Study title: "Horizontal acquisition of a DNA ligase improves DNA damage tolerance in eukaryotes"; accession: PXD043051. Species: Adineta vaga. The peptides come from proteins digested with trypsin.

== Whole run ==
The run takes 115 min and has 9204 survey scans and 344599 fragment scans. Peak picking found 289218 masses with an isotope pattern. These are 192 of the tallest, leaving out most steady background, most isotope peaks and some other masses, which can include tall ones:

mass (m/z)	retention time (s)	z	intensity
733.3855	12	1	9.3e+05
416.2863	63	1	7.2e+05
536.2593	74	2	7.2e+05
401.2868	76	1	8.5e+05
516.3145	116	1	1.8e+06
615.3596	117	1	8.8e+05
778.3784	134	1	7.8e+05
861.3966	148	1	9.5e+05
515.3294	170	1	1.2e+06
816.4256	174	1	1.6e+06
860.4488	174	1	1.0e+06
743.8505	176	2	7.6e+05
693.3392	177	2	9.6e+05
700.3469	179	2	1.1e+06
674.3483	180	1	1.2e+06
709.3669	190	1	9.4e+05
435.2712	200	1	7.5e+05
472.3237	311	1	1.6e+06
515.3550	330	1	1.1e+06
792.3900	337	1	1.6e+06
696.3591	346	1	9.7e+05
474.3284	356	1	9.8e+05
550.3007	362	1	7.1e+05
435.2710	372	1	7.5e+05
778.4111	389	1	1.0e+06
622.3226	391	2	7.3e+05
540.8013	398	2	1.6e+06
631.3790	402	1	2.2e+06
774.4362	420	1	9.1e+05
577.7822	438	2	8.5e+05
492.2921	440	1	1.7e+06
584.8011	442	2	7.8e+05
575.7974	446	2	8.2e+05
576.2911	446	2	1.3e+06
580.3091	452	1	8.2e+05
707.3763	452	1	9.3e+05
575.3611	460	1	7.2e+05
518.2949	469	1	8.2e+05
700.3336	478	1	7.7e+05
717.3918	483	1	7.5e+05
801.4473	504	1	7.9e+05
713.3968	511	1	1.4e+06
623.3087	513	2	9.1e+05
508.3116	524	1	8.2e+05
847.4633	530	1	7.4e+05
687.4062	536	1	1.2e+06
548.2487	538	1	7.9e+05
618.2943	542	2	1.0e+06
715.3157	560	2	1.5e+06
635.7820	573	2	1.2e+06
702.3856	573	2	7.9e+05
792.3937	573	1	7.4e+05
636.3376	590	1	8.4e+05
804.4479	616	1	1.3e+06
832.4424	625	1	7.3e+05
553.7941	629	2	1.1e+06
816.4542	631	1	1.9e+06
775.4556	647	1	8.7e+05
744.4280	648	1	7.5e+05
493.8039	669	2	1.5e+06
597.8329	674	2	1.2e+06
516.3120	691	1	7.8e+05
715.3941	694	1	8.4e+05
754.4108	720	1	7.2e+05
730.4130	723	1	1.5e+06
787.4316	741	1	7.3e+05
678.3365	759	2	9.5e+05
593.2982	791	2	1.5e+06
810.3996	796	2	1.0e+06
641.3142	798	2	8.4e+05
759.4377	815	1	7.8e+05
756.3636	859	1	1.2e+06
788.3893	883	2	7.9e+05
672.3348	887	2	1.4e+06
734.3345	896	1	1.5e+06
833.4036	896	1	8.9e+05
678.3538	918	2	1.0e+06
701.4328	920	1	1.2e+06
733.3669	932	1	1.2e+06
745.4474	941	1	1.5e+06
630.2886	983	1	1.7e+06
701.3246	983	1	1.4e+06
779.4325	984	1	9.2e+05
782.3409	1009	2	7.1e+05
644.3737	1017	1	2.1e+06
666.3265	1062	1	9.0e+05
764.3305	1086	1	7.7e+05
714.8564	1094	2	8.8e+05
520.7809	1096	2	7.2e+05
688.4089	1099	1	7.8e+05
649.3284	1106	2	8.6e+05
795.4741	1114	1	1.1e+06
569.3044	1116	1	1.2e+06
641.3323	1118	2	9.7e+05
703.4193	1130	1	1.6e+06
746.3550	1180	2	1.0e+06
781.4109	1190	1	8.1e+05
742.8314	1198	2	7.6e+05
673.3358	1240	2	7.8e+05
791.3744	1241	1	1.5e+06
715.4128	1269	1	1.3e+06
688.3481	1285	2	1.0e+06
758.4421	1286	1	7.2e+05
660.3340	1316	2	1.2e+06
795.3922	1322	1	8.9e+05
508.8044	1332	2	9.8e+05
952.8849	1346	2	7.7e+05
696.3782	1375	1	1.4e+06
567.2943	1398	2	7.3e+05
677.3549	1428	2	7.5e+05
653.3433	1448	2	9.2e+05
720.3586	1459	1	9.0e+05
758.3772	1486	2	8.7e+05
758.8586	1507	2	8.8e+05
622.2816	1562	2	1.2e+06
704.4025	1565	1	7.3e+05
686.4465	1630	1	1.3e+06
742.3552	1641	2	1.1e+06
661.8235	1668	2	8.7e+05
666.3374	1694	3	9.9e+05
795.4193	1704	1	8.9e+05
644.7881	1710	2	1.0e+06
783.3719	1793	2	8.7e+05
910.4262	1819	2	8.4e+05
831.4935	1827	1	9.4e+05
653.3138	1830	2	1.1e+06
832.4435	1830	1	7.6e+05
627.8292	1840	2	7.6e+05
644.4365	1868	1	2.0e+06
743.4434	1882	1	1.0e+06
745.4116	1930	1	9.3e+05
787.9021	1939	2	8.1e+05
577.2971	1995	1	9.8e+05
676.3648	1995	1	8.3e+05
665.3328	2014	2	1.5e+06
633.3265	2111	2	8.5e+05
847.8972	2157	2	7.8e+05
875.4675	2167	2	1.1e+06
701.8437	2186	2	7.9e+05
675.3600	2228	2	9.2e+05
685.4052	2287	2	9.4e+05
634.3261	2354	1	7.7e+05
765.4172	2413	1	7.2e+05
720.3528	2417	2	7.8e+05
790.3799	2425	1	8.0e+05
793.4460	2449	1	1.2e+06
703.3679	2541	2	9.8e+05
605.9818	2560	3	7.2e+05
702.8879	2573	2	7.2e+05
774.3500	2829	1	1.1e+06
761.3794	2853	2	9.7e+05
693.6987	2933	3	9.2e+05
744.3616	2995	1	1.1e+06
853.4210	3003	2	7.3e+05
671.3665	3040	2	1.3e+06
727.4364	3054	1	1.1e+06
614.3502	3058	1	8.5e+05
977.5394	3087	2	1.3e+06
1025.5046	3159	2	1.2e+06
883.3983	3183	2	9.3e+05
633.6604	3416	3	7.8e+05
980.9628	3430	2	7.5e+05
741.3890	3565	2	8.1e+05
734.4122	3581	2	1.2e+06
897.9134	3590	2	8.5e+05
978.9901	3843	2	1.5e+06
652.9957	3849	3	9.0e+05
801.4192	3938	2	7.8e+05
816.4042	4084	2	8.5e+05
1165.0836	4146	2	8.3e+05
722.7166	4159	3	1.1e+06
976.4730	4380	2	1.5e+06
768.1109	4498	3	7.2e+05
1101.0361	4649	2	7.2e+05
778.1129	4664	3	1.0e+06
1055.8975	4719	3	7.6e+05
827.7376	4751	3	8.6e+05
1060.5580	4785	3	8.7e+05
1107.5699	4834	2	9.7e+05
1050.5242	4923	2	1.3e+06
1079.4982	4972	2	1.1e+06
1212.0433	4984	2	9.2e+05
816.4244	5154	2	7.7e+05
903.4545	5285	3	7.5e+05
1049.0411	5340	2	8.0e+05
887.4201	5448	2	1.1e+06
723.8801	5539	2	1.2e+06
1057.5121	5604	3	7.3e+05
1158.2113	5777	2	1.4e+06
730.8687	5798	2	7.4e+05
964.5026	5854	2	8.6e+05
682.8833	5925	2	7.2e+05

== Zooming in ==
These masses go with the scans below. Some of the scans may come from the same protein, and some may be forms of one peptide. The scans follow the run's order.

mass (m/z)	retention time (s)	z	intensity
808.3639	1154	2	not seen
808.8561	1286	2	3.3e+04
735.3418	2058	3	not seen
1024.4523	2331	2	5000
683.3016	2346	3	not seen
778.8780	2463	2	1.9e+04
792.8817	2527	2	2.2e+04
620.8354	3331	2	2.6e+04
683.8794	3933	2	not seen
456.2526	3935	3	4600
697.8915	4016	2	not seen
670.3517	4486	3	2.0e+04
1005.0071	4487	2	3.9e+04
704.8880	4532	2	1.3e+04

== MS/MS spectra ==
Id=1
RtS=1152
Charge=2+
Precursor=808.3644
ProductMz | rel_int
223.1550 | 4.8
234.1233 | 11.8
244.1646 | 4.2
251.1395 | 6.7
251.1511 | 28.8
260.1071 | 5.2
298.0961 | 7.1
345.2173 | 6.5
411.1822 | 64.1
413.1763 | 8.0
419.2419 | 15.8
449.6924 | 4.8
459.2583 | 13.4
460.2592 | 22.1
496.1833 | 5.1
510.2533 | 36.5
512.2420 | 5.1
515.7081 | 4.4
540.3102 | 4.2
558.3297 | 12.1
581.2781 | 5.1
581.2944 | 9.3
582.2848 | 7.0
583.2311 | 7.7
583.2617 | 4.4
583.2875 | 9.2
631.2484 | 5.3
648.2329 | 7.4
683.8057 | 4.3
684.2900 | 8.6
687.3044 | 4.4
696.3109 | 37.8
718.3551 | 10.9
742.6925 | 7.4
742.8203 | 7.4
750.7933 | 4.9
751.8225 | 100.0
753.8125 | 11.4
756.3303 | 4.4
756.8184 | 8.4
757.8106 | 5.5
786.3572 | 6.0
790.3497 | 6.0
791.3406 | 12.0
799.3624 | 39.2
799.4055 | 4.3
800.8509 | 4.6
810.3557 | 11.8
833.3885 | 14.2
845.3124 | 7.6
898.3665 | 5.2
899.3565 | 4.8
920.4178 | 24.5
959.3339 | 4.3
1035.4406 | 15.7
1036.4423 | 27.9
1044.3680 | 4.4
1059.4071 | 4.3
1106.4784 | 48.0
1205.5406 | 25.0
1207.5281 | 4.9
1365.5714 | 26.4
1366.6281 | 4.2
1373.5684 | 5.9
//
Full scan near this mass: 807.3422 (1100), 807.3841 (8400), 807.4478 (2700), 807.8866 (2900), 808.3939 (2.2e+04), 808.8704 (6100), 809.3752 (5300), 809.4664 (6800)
First choice: IHC(+57.02)VADSDC(+57.02)VNTPK
Estimated probability: 0.99
Interpreted peaks: 223.1550: a2, 244.1646: y2, 251.1511: b2, 260.1071: int C(+57.02)V, 298.0961: int HC(+57.02), 345.2173: y3, 411.1822: b3, 449.6924: b8++, 459.2583: y4, 510.2533: b4, 540.3102: y5-H2O, 558.3297: y5, 581.2944: b5, 696.3109: b6, 718.3551: y6, 742.8203: y13-H2O++, 751.8225: y13++, 799.3624: p-H2O++, 833.3885: y7, 898.3665: b8, 920.4178: y8, 1035.4406: y9, 1106.4784: y10, 1205.5406: y11, 1365.5714: y12

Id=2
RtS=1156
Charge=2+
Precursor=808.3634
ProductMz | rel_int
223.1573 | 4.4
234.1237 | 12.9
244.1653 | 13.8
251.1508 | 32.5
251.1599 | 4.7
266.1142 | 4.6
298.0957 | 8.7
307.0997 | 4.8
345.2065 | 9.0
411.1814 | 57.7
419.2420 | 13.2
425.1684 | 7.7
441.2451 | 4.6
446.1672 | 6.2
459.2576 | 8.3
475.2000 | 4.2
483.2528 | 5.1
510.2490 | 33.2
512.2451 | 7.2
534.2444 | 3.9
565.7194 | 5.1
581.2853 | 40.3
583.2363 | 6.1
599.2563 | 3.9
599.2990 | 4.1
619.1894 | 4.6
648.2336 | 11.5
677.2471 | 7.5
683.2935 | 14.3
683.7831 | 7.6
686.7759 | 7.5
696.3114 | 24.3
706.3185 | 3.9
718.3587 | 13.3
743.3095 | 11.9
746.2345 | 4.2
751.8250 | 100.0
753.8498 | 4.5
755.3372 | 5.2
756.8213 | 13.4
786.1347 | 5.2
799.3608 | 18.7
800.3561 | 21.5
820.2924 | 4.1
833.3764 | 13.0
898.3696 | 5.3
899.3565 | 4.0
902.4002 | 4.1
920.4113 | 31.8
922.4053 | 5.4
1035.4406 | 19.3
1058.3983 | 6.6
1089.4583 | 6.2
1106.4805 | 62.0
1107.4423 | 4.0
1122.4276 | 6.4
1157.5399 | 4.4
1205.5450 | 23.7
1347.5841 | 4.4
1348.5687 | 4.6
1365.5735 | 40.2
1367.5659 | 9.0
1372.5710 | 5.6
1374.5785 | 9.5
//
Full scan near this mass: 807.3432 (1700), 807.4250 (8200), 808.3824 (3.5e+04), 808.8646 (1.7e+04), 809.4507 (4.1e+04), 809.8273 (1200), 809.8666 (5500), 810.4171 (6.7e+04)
Same precursor as scan 1 and at about the same time. Recurring here: that scan's y6, y7, y8, y9, y10, y11, y12 and y13++.
First choice: IHC(+57.02)VADSDC(+57.02)VNTPK
Estimated probability: 0.99
Interpreted peaks: 223.1573: a2, 244.1653: y2, 251.1508: b2, 298.0957: int HC(+57.02), 345.2065: y3, 411.1814: b3, 441.2451: y4-H2O, 446.1672: int C(+57.02)VAD, 459.2576: y4, 475.2000: int C(+57.02)VNT, 510.2490: b4, 581.2853: b5, 683.2935: y12++, 686.7759: b12++, 696.3114: b6, 718.3587: y6, 743.3095: y13-NH3++, 751.8250: y13++, 799.3608: p-H2O++, 833.3764: y7, 898.3696: b8, 902.4002: y8-H2O, 920.4113: y8, 1035.4406: y9, 1058.3983: b9, 1089.4583: y10-NH3, 1106.4805: y10, 1205.5450: y11, 1347.5841: y12-H2O, 1348.5687: y12-NH3, 1365.5735: y12, 1372.5710: b12

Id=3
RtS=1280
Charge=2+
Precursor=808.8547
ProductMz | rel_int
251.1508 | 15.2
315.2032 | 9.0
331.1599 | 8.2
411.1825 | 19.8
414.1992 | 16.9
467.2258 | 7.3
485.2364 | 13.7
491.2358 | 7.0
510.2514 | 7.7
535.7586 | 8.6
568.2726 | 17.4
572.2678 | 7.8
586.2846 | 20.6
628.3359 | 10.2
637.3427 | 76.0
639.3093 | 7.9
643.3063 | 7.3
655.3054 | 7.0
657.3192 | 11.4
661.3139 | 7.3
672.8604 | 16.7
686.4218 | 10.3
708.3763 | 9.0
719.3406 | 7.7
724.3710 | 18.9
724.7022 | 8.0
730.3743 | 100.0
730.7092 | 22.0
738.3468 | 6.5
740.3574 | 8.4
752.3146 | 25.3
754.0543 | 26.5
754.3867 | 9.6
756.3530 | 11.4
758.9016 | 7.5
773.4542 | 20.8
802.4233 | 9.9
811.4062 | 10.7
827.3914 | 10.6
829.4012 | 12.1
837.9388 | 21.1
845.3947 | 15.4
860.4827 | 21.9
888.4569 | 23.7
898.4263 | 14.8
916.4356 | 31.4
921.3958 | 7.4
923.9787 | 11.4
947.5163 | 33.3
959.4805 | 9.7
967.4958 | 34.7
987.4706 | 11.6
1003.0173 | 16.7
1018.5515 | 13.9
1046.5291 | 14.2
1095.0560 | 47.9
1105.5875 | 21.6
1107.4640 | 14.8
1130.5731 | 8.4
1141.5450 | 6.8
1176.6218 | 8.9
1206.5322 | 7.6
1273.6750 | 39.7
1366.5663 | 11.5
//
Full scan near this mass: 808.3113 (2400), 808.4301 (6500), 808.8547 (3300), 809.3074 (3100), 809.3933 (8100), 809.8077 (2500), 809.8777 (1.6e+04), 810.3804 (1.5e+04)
Relative to scan 1, this peptide measures about 0.98 Da heavier. The peaks in common include that scan's b2, b3 and b4. Shifted by that mass: that scan's y6 to 719.3406, y8 to 921.3958, y10 to 1107.4640, y11 to 1206.5322, y12 to 1366.5663.
First choice: IHC(+57.02)VADSDC(+57.02)VN(+0.98)TPK
Estimated probability: 0.75
Interpreted peaks: 251.1508: b2, 411.1825: b3, 510.2514: b4, 719.3406: y6, 752.3146: y13++, 921.3958: y8, 1107.4640: y10, 1206.5322: y11, 1366.5663: y12

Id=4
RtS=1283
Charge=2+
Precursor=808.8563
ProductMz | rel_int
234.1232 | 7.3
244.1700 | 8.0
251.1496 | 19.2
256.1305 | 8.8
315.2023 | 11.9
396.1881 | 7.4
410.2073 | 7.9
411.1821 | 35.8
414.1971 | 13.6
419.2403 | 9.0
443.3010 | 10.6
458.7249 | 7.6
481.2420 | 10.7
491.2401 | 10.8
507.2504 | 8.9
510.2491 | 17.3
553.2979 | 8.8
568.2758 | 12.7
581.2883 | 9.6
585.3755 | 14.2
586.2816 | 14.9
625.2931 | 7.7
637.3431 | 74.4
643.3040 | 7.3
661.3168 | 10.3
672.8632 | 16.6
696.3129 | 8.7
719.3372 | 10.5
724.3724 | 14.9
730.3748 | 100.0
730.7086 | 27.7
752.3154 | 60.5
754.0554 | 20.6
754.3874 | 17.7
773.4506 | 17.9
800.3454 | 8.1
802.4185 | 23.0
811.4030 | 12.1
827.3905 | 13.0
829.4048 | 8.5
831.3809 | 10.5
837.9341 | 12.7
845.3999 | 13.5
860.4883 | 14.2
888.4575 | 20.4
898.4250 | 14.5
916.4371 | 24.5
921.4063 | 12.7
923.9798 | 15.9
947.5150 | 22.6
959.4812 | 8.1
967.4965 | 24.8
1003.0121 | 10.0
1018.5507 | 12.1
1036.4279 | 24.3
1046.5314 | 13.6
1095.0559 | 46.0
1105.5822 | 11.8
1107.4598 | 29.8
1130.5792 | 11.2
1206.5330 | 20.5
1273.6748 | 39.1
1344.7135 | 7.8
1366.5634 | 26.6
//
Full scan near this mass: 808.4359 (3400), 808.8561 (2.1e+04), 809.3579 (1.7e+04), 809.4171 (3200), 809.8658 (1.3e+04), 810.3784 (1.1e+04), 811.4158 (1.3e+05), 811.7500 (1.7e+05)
Compared with scan 1, the neutral mass is about 0.98 Da heavier. Shared peaks include scan 1's b2, b3, b4, b5, b6 and y2. Moved by the same mass: scan 1's y6 to 719.3372, y8 to 921.4063, y9 to 1036.4279, y10 to 1107.4598, y11 to 1206.5330.
First choice: IHC(+57.02)VADSDC(+57.02)VN(+0.98)TPK
Estimated probability: 0.90
Interpreted peaks: 244.1700: y2, 251.1496: b2, 411.1821: b3, 510.2491: b4, 581.2883: b5, 696.3129: b6, 719.3372: y6, 752.3154: y13++, 800.3454: p-NH3++, 921.4063: y8, 1036.4279: y9, 1107.4598: y10, 1206.5330: y11, 1366.5634: y12

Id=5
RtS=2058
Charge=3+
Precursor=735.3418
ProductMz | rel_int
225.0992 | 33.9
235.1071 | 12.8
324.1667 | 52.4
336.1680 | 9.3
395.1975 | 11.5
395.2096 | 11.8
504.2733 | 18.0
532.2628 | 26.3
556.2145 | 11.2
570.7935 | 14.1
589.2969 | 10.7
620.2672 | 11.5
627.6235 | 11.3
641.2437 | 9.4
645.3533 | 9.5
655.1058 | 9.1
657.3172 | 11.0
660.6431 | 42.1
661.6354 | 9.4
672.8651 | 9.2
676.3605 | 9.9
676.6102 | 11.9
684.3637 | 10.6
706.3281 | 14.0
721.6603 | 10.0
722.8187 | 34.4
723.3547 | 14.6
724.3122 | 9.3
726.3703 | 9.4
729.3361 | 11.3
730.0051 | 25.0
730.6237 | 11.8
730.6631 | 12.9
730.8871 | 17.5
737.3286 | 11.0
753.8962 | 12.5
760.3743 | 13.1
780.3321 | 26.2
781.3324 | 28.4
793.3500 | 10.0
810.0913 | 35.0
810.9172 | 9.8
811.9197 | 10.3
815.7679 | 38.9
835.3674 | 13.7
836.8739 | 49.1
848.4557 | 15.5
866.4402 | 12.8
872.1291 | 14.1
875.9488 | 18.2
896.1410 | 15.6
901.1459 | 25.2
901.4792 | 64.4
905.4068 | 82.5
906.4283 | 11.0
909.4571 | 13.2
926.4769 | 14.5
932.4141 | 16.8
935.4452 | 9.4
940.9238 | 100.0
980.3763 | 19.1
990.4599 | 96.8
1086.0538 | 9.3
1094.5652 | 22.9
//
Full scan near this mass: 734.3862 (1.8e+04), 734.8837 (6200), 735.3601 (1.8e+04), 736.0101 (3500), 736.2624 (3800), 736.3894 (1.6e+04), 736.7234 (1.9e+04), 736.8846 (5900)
First choice: SHVAHLDSMTC(+57.02)IENYDRR
Estimated probability: 0.90
Interpreted peaks: 225.0992: b2, 324.1667: b3, 532.2628: b5, 620.2672: b11++, 645.3533: b6, 660.6431: y16+++, 706.3281: y5-NH3, 722.8187: y11++, 723.3547: y5, 729.3361: p-H2O+++, 760.3743: b7, 780.3321: y12++, 835.3674: y6-NH3, 836.8739: y13++, 905.4068: y14++, 932.4141: y15-NH3++, 940.9238: y15++, 990.4599: y16++

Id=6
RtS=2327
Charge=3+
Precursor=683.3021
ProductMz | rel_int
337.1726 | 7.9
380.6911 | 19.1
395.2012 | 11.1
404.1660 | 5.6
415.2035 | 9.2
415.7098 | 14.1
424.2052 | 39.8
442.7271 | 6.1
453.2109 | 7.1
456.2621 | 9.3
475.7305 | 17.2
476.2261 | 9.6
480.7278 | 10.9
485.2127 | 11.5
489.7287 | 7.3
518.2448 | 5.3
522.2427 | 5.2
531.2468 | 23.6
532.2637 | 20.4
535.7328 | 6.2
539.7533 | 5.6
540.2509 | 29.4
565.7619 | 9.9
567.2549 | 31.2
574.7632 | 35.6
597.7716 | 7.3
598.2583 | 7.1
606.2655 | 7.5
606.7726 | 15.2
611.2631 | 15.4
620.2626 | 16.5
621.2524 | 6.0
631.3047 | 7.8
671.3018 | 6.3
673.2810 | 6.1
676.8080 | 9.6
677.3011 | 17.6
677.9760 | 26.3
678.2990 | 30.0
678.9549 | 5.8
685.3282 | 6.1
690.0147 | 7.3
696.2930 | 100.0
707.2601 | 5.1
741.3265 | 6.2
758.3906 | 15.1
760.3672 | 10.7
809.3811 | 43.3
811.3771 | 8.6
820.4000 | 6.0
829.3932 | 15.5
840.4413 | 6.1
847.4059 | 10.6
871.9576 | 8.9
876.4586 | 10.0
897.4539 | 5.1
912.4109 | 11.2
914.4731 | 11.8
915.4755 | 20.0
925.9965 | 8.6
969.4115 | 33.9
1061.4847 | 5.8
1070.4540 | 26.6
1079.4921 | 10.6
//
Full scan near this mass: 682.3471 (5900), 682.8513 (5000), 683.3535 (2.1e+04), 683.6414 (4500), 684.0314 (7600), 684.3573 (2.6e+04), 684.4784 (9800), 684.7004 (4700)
Compared with scan 5, the neutral mass is about 156.12 Da lighter. Shared peaks include that scan's b5, b7 and b11++. Moved by the same mass, divided by the ion's charge: that scan's y16++ to 912.4109 (y15++ here).
First choice: SHVAHLDSMTC(+57.02)IENYDR
Estimated probability: 0.99
Interpreted peaks: 380.6911: b7++, 395.2012: b4, 415.2035: b8-H2O++, 424.2052: b8++, 453.2109: y3, 480.7278: b9-H2O++, 485.2127: y7++, 489.7287: b9++, 531.2468: b10-H2O++, 532.2637: b5, 535.7328: y8++, 540.2509: b10++, 567.2549: y4, 611.2631: b11-H2O++, 620.2626: b11++, 676.8080: b12++, 677.3011: p-H2O+++, 696.2930: y5, 741.3265: b13++, 760.3672: b7, 809.3811: y6, 829.3932: b8-H2O, 847.4059: b8, 912.4109: y15++, 969.4115: y7, 1061.4847: b10-H2O, 1070.4540: y8, 1079.4921: b10

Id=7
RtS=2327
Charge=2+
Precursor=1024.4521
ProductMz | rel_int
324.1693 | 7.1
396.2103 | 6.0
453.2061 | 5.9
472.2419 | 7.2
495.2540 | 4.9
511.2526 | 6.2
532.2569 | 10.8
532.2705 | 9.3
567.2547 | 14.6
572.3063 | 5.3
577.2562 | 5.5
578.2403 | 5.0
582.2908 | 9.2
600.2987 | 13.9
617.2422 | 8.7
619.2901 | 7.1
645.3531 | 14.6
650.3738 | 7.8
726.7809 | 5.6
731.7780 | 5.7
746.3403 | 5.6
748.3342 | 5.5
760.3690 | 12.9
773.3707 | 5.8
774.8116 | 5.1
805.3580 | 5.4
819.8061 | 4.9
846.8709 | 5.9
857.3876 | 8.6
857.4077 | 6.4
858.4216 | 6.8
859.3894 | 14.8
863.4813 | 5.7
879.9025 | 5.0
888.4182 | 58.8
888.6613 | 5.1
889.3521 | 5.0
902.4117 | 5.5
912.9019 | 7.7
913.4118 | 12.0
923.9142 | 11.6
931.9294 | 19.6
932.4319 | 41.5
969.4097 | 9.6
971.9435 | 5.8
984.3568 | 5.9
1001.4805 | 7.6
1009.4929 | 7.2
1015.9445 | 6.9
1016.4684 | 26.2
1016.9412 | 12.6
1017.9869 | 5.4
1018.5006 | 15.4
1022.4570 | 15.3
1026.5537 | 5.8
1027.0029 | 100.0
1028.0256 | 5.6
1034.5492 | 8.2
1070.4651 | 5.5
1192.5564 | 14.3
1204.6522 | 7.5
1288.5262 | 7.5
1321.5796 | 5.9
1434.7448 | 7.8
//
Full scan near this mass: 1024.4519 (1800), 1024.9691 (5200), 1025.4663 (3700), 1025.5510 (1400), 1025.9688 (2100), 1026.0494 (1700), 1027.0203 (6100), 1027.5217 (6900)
The same neutral mass as scan 6, at another charge and at about the same time. Recurring here: that scan's b5, b7, y3, y4, y7 and y8.
First choice: SHVAHLDSMTC(+57.02)IENYDR
Estimated probability: 0.90
Interpreted peaks: 324.1693: b3, 453.2061: y3, 532.2569: b5, 567.2547: y4, 645.3531: b6, 760.3690: b7, 969.4097: y7, 971.9435: y16-H2O++, 1015.9445: p-NH3++, 1070.4651: y8, 1288.5262: y10

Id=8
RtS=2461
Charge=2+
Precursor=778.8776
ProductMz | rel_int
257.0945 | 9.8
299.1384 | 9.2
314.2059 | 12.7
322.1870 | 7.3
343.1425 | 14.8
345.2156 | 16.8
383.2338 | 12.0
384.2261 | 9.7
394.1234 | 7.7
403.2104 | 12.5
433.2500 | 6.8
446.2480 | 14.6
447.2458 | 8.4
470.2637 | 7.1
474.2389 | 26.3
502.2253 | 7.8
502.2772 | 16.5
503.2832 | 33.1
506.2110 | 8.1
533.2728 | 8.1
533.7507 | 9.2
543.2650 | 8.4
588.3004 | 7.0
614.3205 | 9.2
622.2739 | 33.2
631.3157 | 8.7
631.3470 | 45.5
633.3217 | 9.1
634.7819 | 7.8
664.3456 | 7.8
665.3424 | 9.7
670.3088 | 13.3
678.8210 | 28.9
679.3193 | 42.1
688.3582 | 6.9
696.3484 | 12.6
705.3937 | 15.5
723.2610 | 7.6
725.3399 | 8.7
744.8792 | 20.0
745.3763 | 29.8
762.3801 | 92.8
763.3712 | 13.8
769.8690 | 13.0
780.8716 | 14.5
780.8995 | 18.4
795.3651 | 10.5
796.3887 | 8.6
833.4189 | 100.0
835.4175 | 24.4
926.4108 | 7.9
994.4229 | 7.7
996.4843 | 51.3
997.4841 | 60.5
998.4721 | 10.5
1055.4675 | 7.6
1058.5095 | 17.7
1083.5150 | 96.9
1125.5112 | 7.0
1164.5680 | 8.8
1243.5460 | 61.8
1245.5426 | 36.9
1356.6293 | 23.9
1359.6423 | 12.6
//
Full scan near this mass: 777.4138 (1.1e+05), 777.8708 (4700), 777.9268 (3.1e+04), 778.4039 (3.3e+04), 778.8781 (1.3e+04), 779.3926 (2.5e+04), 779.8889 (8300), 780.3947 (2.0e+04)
First choice: TVLC(+57.02)SYAMQASTPK
Estimated probability: 0.99
Interpreted peaks: 314.2059: b3, 345.2156: y3, 474.2389: b4, 503.2832: y5, 533.7507: y10-NH3++, 543.2650: b5-H2O, 614.3205: y6-NH3, 622.2739: y11++, 631.3470: y6, 670.3088: y12-NH3++, 678.8210: y12++, 679.3193: y12++ 13C, 762.3801: y7, 769.8690: p-H2O++, 795.3651: b7, 833.4189: y8, 926.4108: b8, 996.4843: y9, 997.4841: y9 13C, 1083.5150: y10, 1125.5112: b10, 1243.5460: y11, 1356.6293: y12

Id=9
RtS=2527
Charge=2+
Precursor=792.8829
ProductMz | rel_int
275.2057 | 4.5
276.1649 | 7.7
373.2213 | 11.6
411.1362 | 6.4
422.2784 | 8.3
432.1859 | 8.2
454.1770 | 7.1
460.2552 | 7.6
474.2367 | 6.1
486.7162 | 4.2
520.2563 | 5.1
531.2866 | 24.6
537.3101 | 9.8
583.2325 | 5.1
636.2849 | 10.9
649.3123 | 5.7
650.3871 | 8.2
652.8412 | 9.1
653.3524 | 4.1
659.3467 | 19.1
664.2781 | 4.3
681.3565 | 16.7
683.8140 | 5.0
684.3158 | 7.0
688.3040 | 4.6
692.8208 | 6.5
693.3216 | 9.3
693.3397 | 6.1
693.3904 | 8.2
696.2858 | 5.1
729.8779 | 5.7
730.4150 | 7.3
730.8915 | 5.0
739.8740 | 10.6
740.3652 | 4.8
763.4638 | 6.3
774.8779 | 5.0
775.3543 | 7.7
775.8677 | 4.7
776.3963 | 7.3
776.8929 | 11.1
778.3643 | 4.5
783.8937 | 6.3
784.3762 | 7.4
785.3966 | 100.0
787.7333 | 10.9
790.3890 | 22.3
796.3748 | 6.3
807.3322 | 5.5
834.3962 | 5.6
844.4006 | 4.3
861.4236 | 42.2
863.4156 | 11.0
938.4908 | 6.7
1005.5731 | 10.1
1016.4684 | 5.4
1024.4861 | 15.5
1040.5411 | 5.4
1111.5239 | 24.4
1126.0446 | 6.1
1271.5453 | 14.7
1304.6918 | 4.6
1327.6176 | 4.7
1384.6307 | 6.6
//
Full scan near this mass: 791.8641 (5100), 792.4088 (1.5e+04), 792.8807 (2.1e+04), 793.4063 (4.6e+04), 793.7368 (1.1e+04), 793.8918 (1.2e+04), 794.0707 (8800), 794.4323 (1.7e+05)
First choice: TVLC(+57.02)SYAMQASTPR
Estimated probability: 0.99
Interpreted peaks: 373.2213: y3, 411.1362: int C(+57.02)SY, 460.2552: y4, 474.2367: b4, 531.2866: y5, 636.2849: y11++, 659.3467: y6, 683.8140: y12-H2O++, 684.3158: y12-NH3++, 692.8208: y12++, 693.3216: y12++ 13C, 784.3762: p-NH3++, 790.3890: y7, 844.4006: y8-NH3, 861.4236: y8, 1024.4861: y9, 1111.5239: y10, 1271.5453: y11, 1384.6307: y12

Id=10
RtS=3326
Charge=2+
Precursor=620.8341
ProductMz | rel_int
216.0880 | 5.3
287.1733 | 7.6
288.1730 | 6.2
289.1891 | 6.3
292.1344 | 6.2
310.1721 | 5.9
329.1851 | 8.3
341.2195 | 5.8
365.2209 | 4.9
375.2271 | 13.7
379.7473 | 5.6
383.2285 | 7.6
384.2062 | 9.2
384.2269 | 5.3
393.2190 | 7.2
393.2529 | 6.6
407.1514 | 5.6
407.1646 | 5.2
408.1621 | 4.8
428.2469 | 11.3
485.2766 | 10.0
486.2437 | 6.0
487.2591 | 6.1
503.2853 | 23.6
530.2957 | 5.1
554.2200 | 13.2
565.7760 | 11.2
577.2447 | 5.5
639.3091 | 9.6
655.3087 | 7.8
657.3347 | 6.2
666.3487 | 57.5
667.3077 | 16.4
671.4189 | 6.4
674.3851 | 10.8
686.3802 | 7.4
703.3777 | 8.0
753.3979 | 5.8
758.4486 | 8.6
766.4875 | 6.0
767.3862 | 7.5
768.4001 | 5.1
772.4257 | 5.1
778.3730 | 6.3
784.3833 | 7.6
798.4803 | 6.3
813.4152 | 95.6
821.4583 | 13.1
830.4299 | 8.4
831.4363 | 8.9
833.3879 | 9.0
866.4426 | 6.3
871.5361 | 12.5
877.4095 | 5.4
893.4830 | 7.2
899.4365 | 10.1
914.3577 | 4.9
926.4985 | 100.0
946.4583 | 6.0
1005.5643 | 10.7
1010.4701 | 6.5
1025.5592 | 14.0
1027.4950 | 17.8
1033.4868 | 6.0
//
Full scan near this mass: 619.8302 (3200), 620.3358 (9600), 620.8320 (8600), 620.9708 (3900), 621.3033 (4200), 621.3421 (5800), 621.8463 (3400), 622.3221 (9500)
First choice: GSAVLFYQDLK
Estimated probability: 0.99
Interpreted peaks: 375.2271: y3, 428.2469: b5, 485.2766: y4-H2O, 503.2853: y4, 666.3487: y5, 813.4152: y6, 866.4426: b8, 926.4985: y7, 1025.5592: y8

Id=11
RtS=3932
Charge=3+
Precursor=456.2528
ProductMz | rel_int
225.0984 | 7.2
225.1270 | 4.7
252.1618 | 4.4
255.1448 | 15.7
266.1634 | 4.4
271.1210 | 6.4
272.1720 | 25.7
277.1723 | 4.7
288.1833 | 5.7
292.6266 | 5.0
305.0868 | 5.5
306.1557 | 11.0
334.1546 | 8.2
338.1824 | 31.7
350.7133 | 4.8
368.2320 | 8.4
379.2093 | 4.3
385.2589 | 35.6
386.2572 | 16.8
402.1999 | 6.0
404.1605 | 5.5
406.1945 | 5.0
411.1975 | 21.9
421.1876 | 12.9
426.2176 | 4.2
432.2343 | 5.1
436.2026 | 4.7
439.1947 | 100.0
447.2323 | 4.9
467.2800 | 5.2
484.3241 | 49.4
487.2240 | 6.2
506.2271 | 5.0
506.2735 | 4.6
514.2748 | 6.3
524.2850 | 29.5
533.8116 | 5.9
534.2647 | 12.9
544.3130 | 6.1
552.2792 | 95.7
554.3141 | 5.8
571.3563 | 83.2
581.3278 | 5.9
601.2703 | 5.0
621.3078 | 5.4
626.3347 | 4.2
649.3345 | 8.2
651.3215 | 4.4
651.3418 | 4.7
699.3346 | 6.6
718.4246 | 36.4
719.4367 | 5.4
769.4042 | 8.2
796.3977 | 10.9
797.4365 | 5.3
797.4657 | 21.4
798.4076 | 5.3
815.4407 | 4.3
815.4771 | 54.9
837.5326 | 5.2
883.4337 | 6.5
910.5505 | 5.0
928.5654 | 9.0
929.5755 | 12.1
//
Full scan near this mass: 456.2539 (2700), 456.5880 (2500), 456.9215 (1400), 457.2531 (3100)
First choice: DVSHLPFSVIPR
Estimated probability: 0.99
Interpreted peaks: 225.0984: int SH, 255.1448: y2-NH3, 272.1720: y2, 277.1723: y5-H2O++, 338.1824: int SHL, 350.7133: y6-H2O++, 368.2320: y3-NH3, 385.2589: y3, 411.1975: a4, 421.1876: b4-H2O, 439.1947: b4, 484.3241: y4, 524.2850: a5, 534.2647: b5-H2O, 544.3130: int PFSVI, 552.2792: b5, 571.3563: y5, 649.3345: b6, 718.4246: y6, 796.3977: b7, 797.4657: y7-H2O, 815.4771: y7, 883.4337: b8, 910.5505: y8-H2O, 928.5654: y8

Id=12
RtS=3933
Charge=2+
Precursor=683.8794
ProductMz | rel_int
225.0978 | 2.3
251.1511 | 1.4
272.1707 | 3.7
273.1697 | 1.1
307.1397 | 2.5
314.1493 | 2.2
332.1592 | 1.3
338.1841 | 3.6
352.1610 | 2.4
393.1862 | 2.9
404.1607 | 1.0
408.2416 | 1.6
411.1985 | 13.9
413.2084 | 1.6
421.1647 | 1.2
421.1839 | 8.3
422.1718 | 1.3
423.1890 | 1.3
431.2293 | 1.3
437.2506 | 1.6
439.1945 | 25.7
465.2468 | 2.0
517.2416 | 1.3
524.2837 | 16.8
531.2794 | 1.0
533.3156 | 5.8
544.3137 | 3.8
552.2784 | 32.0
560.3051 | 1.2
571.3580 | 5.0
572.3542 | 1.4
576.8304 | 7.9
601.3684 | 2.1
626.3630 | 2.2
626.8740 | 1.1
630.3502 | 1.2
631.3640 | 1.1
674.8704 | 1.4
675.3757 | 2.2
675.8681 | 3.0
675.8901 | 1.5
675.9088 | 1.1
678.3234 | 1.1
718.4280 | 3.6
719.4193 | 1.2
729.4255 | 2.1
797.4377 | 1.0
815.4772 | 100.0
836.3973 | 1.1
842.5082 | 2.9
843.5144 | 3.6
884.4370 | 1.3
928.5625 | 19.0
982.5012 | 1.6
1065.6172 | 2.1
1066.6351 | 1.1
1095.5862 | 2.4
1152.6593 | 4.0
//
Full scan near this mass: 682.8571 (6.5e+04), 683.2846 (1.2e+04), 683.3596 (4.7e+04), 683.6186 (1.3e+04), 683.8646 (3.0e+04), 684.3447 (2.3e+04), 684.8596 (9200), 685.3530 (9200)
The same neutral mass as scan 11, in a different charge state and at about the same time. The peaks in common include scan 11's b4, b5, y2, y5, y6, y7 and y8.
First choice: DVSHLPFSVIPR
Estimated probability: 0.99
Interpreted peaks: 225.0978: int SH, 251.1511: int HL, 272.1707: y2, 314.1493: int PFS-H2O, 332.1592: int PFS, 338.1841: int SHL, 408.2416: y7++, 411.1985: a4, 421.1839: b4-H2O, 431.2293: int PFSV, 437.2506: int VSHL, 439.1945: b4, 524.2837: a5, 533.3156: y9++, 544.3137: int PFSVI, 552.2784: b5, 571.3580: y5, 576.8304: y10++, 626.3630: y11++, 674.8704: p-H2O++, 675.3757: p-H2O++ 13C, 718.4280: y6, 815.4772: y7, 928.5625: y8, 982.5012: b9, 1065.6172: y9, 1095.5862: b10, 1152.6593: y10

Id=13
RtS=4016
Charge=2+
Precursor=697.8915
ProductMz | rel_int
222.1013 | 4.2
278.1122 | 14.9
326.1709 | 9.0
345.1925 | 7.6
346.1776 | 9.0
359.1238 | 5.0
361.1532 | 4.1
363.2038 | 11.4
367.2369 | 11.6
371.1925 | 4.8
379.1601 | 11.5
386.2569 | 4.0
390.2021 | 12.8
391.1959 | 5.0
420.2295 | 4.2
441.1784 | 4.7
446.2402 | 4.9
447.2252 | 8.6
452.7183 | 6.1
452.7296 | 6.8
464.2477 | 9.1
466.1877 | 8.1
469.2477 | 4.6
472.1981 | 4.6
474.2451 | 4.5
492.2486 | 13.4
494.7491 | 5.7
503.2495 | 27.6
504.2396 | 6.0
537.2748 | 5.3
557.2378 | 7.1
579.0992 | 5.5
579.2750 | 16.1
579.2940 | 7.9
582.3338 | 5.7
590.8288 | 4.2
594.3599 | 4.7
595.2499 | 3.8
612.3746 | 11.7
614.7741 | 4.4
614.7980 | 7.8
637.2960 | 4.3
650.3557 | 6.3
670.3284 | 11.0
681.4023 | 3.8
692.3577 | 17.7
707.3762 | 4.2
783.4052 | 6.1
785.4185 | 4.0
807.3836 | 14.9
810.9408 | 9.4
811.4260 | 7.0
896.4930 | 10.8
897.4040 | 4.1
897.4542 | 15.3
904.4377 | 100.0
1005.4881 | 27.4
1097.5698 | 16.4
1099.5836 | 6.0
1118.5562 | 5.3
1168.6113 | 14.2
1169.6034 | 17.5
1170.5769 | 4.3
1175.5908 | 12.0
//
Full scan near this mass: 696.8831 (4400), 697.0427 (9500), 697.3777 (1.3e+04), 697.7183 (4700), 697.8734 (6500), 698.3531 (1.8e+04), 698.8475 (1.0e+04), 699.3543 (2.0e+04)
First choice: LIASINLIC(+57.02)YSK
Estimated probability: 0.99
Interpreted peaks: 367.2369: b4-H2O, 557.2378: y4, 594.3599: b6-H2O, 612.3746: b6, 670.3284: y5, 783.4052: y6, 897.4542: y7, 1097.5698: y9, 1168.6113: y10

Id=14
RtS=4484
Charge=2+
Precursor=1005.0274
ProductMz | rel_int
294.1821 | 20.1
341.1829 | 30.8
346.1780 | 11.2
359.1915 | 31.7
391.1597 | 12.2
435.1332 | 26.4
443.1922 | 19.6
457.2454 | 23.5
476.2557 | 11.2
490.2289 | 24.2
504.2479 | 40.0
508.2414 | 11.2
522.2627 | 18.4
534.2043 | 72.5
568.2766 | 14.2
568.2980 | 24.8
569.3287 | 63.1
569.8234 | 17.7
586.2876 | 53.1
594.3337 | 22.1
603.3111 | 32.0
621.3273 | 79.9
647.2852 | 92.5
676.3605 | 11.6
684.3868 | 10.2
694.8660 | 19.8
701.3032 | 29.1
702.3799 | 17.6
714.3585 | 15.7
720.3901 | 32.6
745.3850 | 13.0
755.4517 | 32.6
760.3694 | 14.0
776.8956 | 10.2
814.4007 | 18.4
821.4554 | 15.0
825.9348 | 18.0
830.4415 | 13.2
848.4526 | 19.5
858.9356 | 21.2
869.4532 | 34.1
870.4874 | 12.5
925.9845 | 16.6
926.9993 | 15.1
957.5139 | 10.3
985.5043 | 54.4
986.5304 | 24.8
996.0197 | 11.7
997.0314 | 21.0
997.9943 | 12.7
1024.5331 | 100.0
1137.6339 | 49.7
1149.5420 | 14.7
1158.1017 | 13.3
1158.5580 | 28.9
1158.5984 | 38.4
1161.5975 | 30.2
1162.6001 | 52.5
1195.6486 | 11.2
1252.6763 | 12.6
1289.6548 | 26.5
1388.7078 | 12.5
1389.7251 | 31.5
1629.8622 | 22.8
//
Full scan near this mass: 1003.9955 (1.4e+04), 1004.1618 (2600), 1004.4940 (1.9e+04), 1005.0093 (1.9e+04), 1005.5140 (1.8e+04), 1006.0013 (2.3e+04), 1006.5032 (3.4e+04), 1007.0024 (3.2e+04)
First choice: no peptide assigned

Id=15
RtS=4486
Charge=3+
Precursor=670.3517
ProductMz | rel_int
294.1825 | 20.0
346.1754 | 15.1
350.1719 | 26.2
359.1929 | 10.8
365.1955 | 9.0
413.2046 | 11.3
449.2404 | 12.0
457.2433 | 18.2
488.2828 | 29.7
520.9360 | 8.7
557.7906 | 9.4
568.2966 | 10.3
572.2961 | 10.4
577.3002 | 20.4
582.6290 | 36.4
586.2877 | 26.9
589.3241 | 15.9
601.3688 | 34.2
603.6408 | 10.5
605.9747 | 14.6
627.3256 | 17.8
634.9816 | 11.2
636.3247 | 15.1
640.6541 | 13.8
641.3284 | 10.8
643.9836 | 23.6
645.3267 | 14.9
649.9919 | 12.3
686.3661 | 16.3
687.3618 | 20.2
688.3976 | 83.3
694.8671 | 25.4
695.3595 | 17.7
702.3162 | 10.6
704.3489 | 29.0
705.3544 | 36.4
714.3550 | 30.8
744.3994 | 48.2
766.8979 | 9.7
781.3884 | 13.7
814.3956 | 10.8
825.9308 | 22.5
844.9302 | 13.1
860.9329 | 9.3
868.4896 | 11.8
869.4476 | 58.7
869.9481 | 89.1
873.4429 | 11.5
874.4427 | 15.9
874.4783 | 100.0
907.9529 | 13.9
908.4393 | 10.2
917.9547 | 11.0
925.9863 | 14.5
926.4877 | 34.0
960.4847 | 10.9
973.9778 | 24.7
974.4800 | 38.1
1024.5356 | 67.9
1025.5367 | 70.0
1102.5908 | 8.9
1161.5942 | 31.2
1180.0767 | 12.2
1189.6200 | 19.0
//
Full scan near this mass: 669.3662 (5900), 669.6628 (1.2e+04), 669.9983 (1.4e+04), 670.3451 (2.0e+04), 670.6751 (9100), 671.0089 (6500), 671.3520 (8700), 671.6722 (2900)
First choice: not identified

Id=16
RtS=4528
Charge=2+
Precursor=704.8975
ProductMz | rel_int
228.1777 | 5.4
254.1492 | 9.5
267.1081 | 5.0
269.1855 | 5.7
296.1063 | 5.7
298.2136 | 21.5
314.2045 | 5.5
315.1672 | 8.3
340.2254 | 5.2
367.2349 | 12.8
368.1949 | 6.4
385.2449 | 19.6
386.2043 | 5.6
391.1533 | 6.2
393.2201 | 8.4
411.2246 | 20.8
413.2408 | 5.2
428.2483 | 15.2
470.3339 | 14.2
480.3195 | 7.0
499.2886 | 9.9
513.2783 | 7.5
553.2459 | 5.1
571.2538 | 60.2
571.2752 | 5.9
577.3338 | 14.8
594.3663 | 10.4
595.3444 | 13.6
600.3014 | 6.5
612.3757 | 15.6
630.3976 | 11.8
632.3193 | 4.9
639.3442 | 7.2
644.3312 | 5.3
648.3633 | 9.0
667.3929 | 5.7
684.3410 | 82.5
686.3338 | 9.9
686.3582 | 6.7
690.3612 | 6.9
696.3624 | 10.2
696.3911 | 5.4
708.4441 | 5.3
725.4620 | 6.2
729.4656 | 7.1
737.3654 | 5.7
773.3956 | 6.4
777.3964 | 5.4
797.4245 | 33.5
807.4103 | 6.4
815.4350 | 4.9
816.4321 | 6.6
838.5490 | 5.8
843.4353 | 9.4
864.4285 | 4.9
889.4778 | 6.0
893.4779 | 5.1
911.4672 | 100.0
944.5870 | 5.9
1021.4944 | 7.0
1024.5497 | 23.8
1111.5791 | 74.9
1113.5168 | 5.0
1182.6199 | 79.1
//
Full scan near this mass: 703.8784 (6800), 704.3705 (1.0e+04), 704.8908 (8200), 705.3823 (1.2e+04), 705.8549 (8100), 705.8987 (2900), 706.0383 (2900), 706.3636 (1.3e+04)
Against scan 13, this peptide measures about 14.01 Da heavier. Recurring here: that scan's b6. Moved by the same mass: scan 13's y4 to 571.2538, y5 to 684.3410, y6 to 797.4245, y7 to 911.4672, y9 to 1111.5791.
First choice: LIASINLIC(+71.04)YSK
Estimated probability: 0.70
Interpreted peaks: 298.2136: b3, 315.1672: int SIN, 367.2349: b4-H2O, 385.2449: b4, 386.2043: int ASIN, 428.2483: int SINL, 480.3195: b5-H2O, 553.2459: y4-H2O, 571.2538: y4, 594.3663: b6-H2O, 595.3444: b6-NH3, 612.3757: b6, 639.3442: y11-H2O++, 648.3633: y11++, 684.3410: y5, 696.3911: p-NH3++, 725.4620: b7, 797.4245: y6, 838.5490: b8, 911.4672: y7, 1024.5497: y8, 1111.5791: y9, 1182.6199: y10

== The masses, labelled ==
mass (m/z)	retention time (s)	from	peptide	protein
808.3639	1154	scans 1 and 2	IHC(+57.02)VADSDC(+57.02)VNTPK	DUF2252 domain-containing protein (A0A814LPR5)
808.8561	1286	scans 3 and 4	IHC(+57.02)VADSDC(+57.02)VN(+0.98)TPK	DUF2252 domain-containing protein (A0A814LPR5)
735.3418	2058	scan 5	SHVAHLDSMTC(+57.02)IENYDRR	DUF2252 domain-containing protein (A0A814LPR5)
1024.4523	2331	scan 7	SHVAHLDSMTC(+57.02)IENYDR	DUF2252 domain-containing protein (A0A814LPR5)
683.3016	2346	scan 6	SHVAHLDSMTC(+57.02)IENYDR	DUF2252 domain-containing protein (A0A814LPR5)
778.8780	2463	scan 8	TVLC(+57.02)SYAMQASTPK	DUF2252 domain-containing protein (A0A814LPR5)
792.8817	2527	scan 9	TVLC(+57.02)SYAMQASTPR	a variant or close relative of DUF2252 domain-containing protein (A0A814LPR5)
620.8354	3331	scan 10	GSAVLFYQDLK	DUF2252 domain-containing protein (A0A814LPR5)
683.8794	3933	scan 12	DVSHLPFSVIPR	DUF2252 domain-containing protein (A0A814LPR5)
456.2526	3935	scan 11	DVSHLPFSVIPR	DUF2252 domain-containing protein (A0A814LPR5)
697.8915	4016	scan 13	LIASINLIC(+57.02)YSK	DUF2252 domain-containing protein (A0A814LPR5)
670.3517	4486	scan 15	unknown	-
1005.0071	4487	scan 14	unknown	-
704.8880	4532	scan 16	LIASINLIC(+71.04)YSK (uncertain)	DUF2252 domain-containing protein (A0A814LPR5), if the peptide is right

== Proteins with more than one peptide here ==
- Scans 1, 2, 4, 5, 6, 7, 8, 9, 10, 11, 12 and 13: 8 peptides of DUF2252 domain-containing protein (EDS130_LOCUS8034, A0A814LPR5, Adineta ricciae) or of its close relatives. Scans 3 and 16 may belong here too.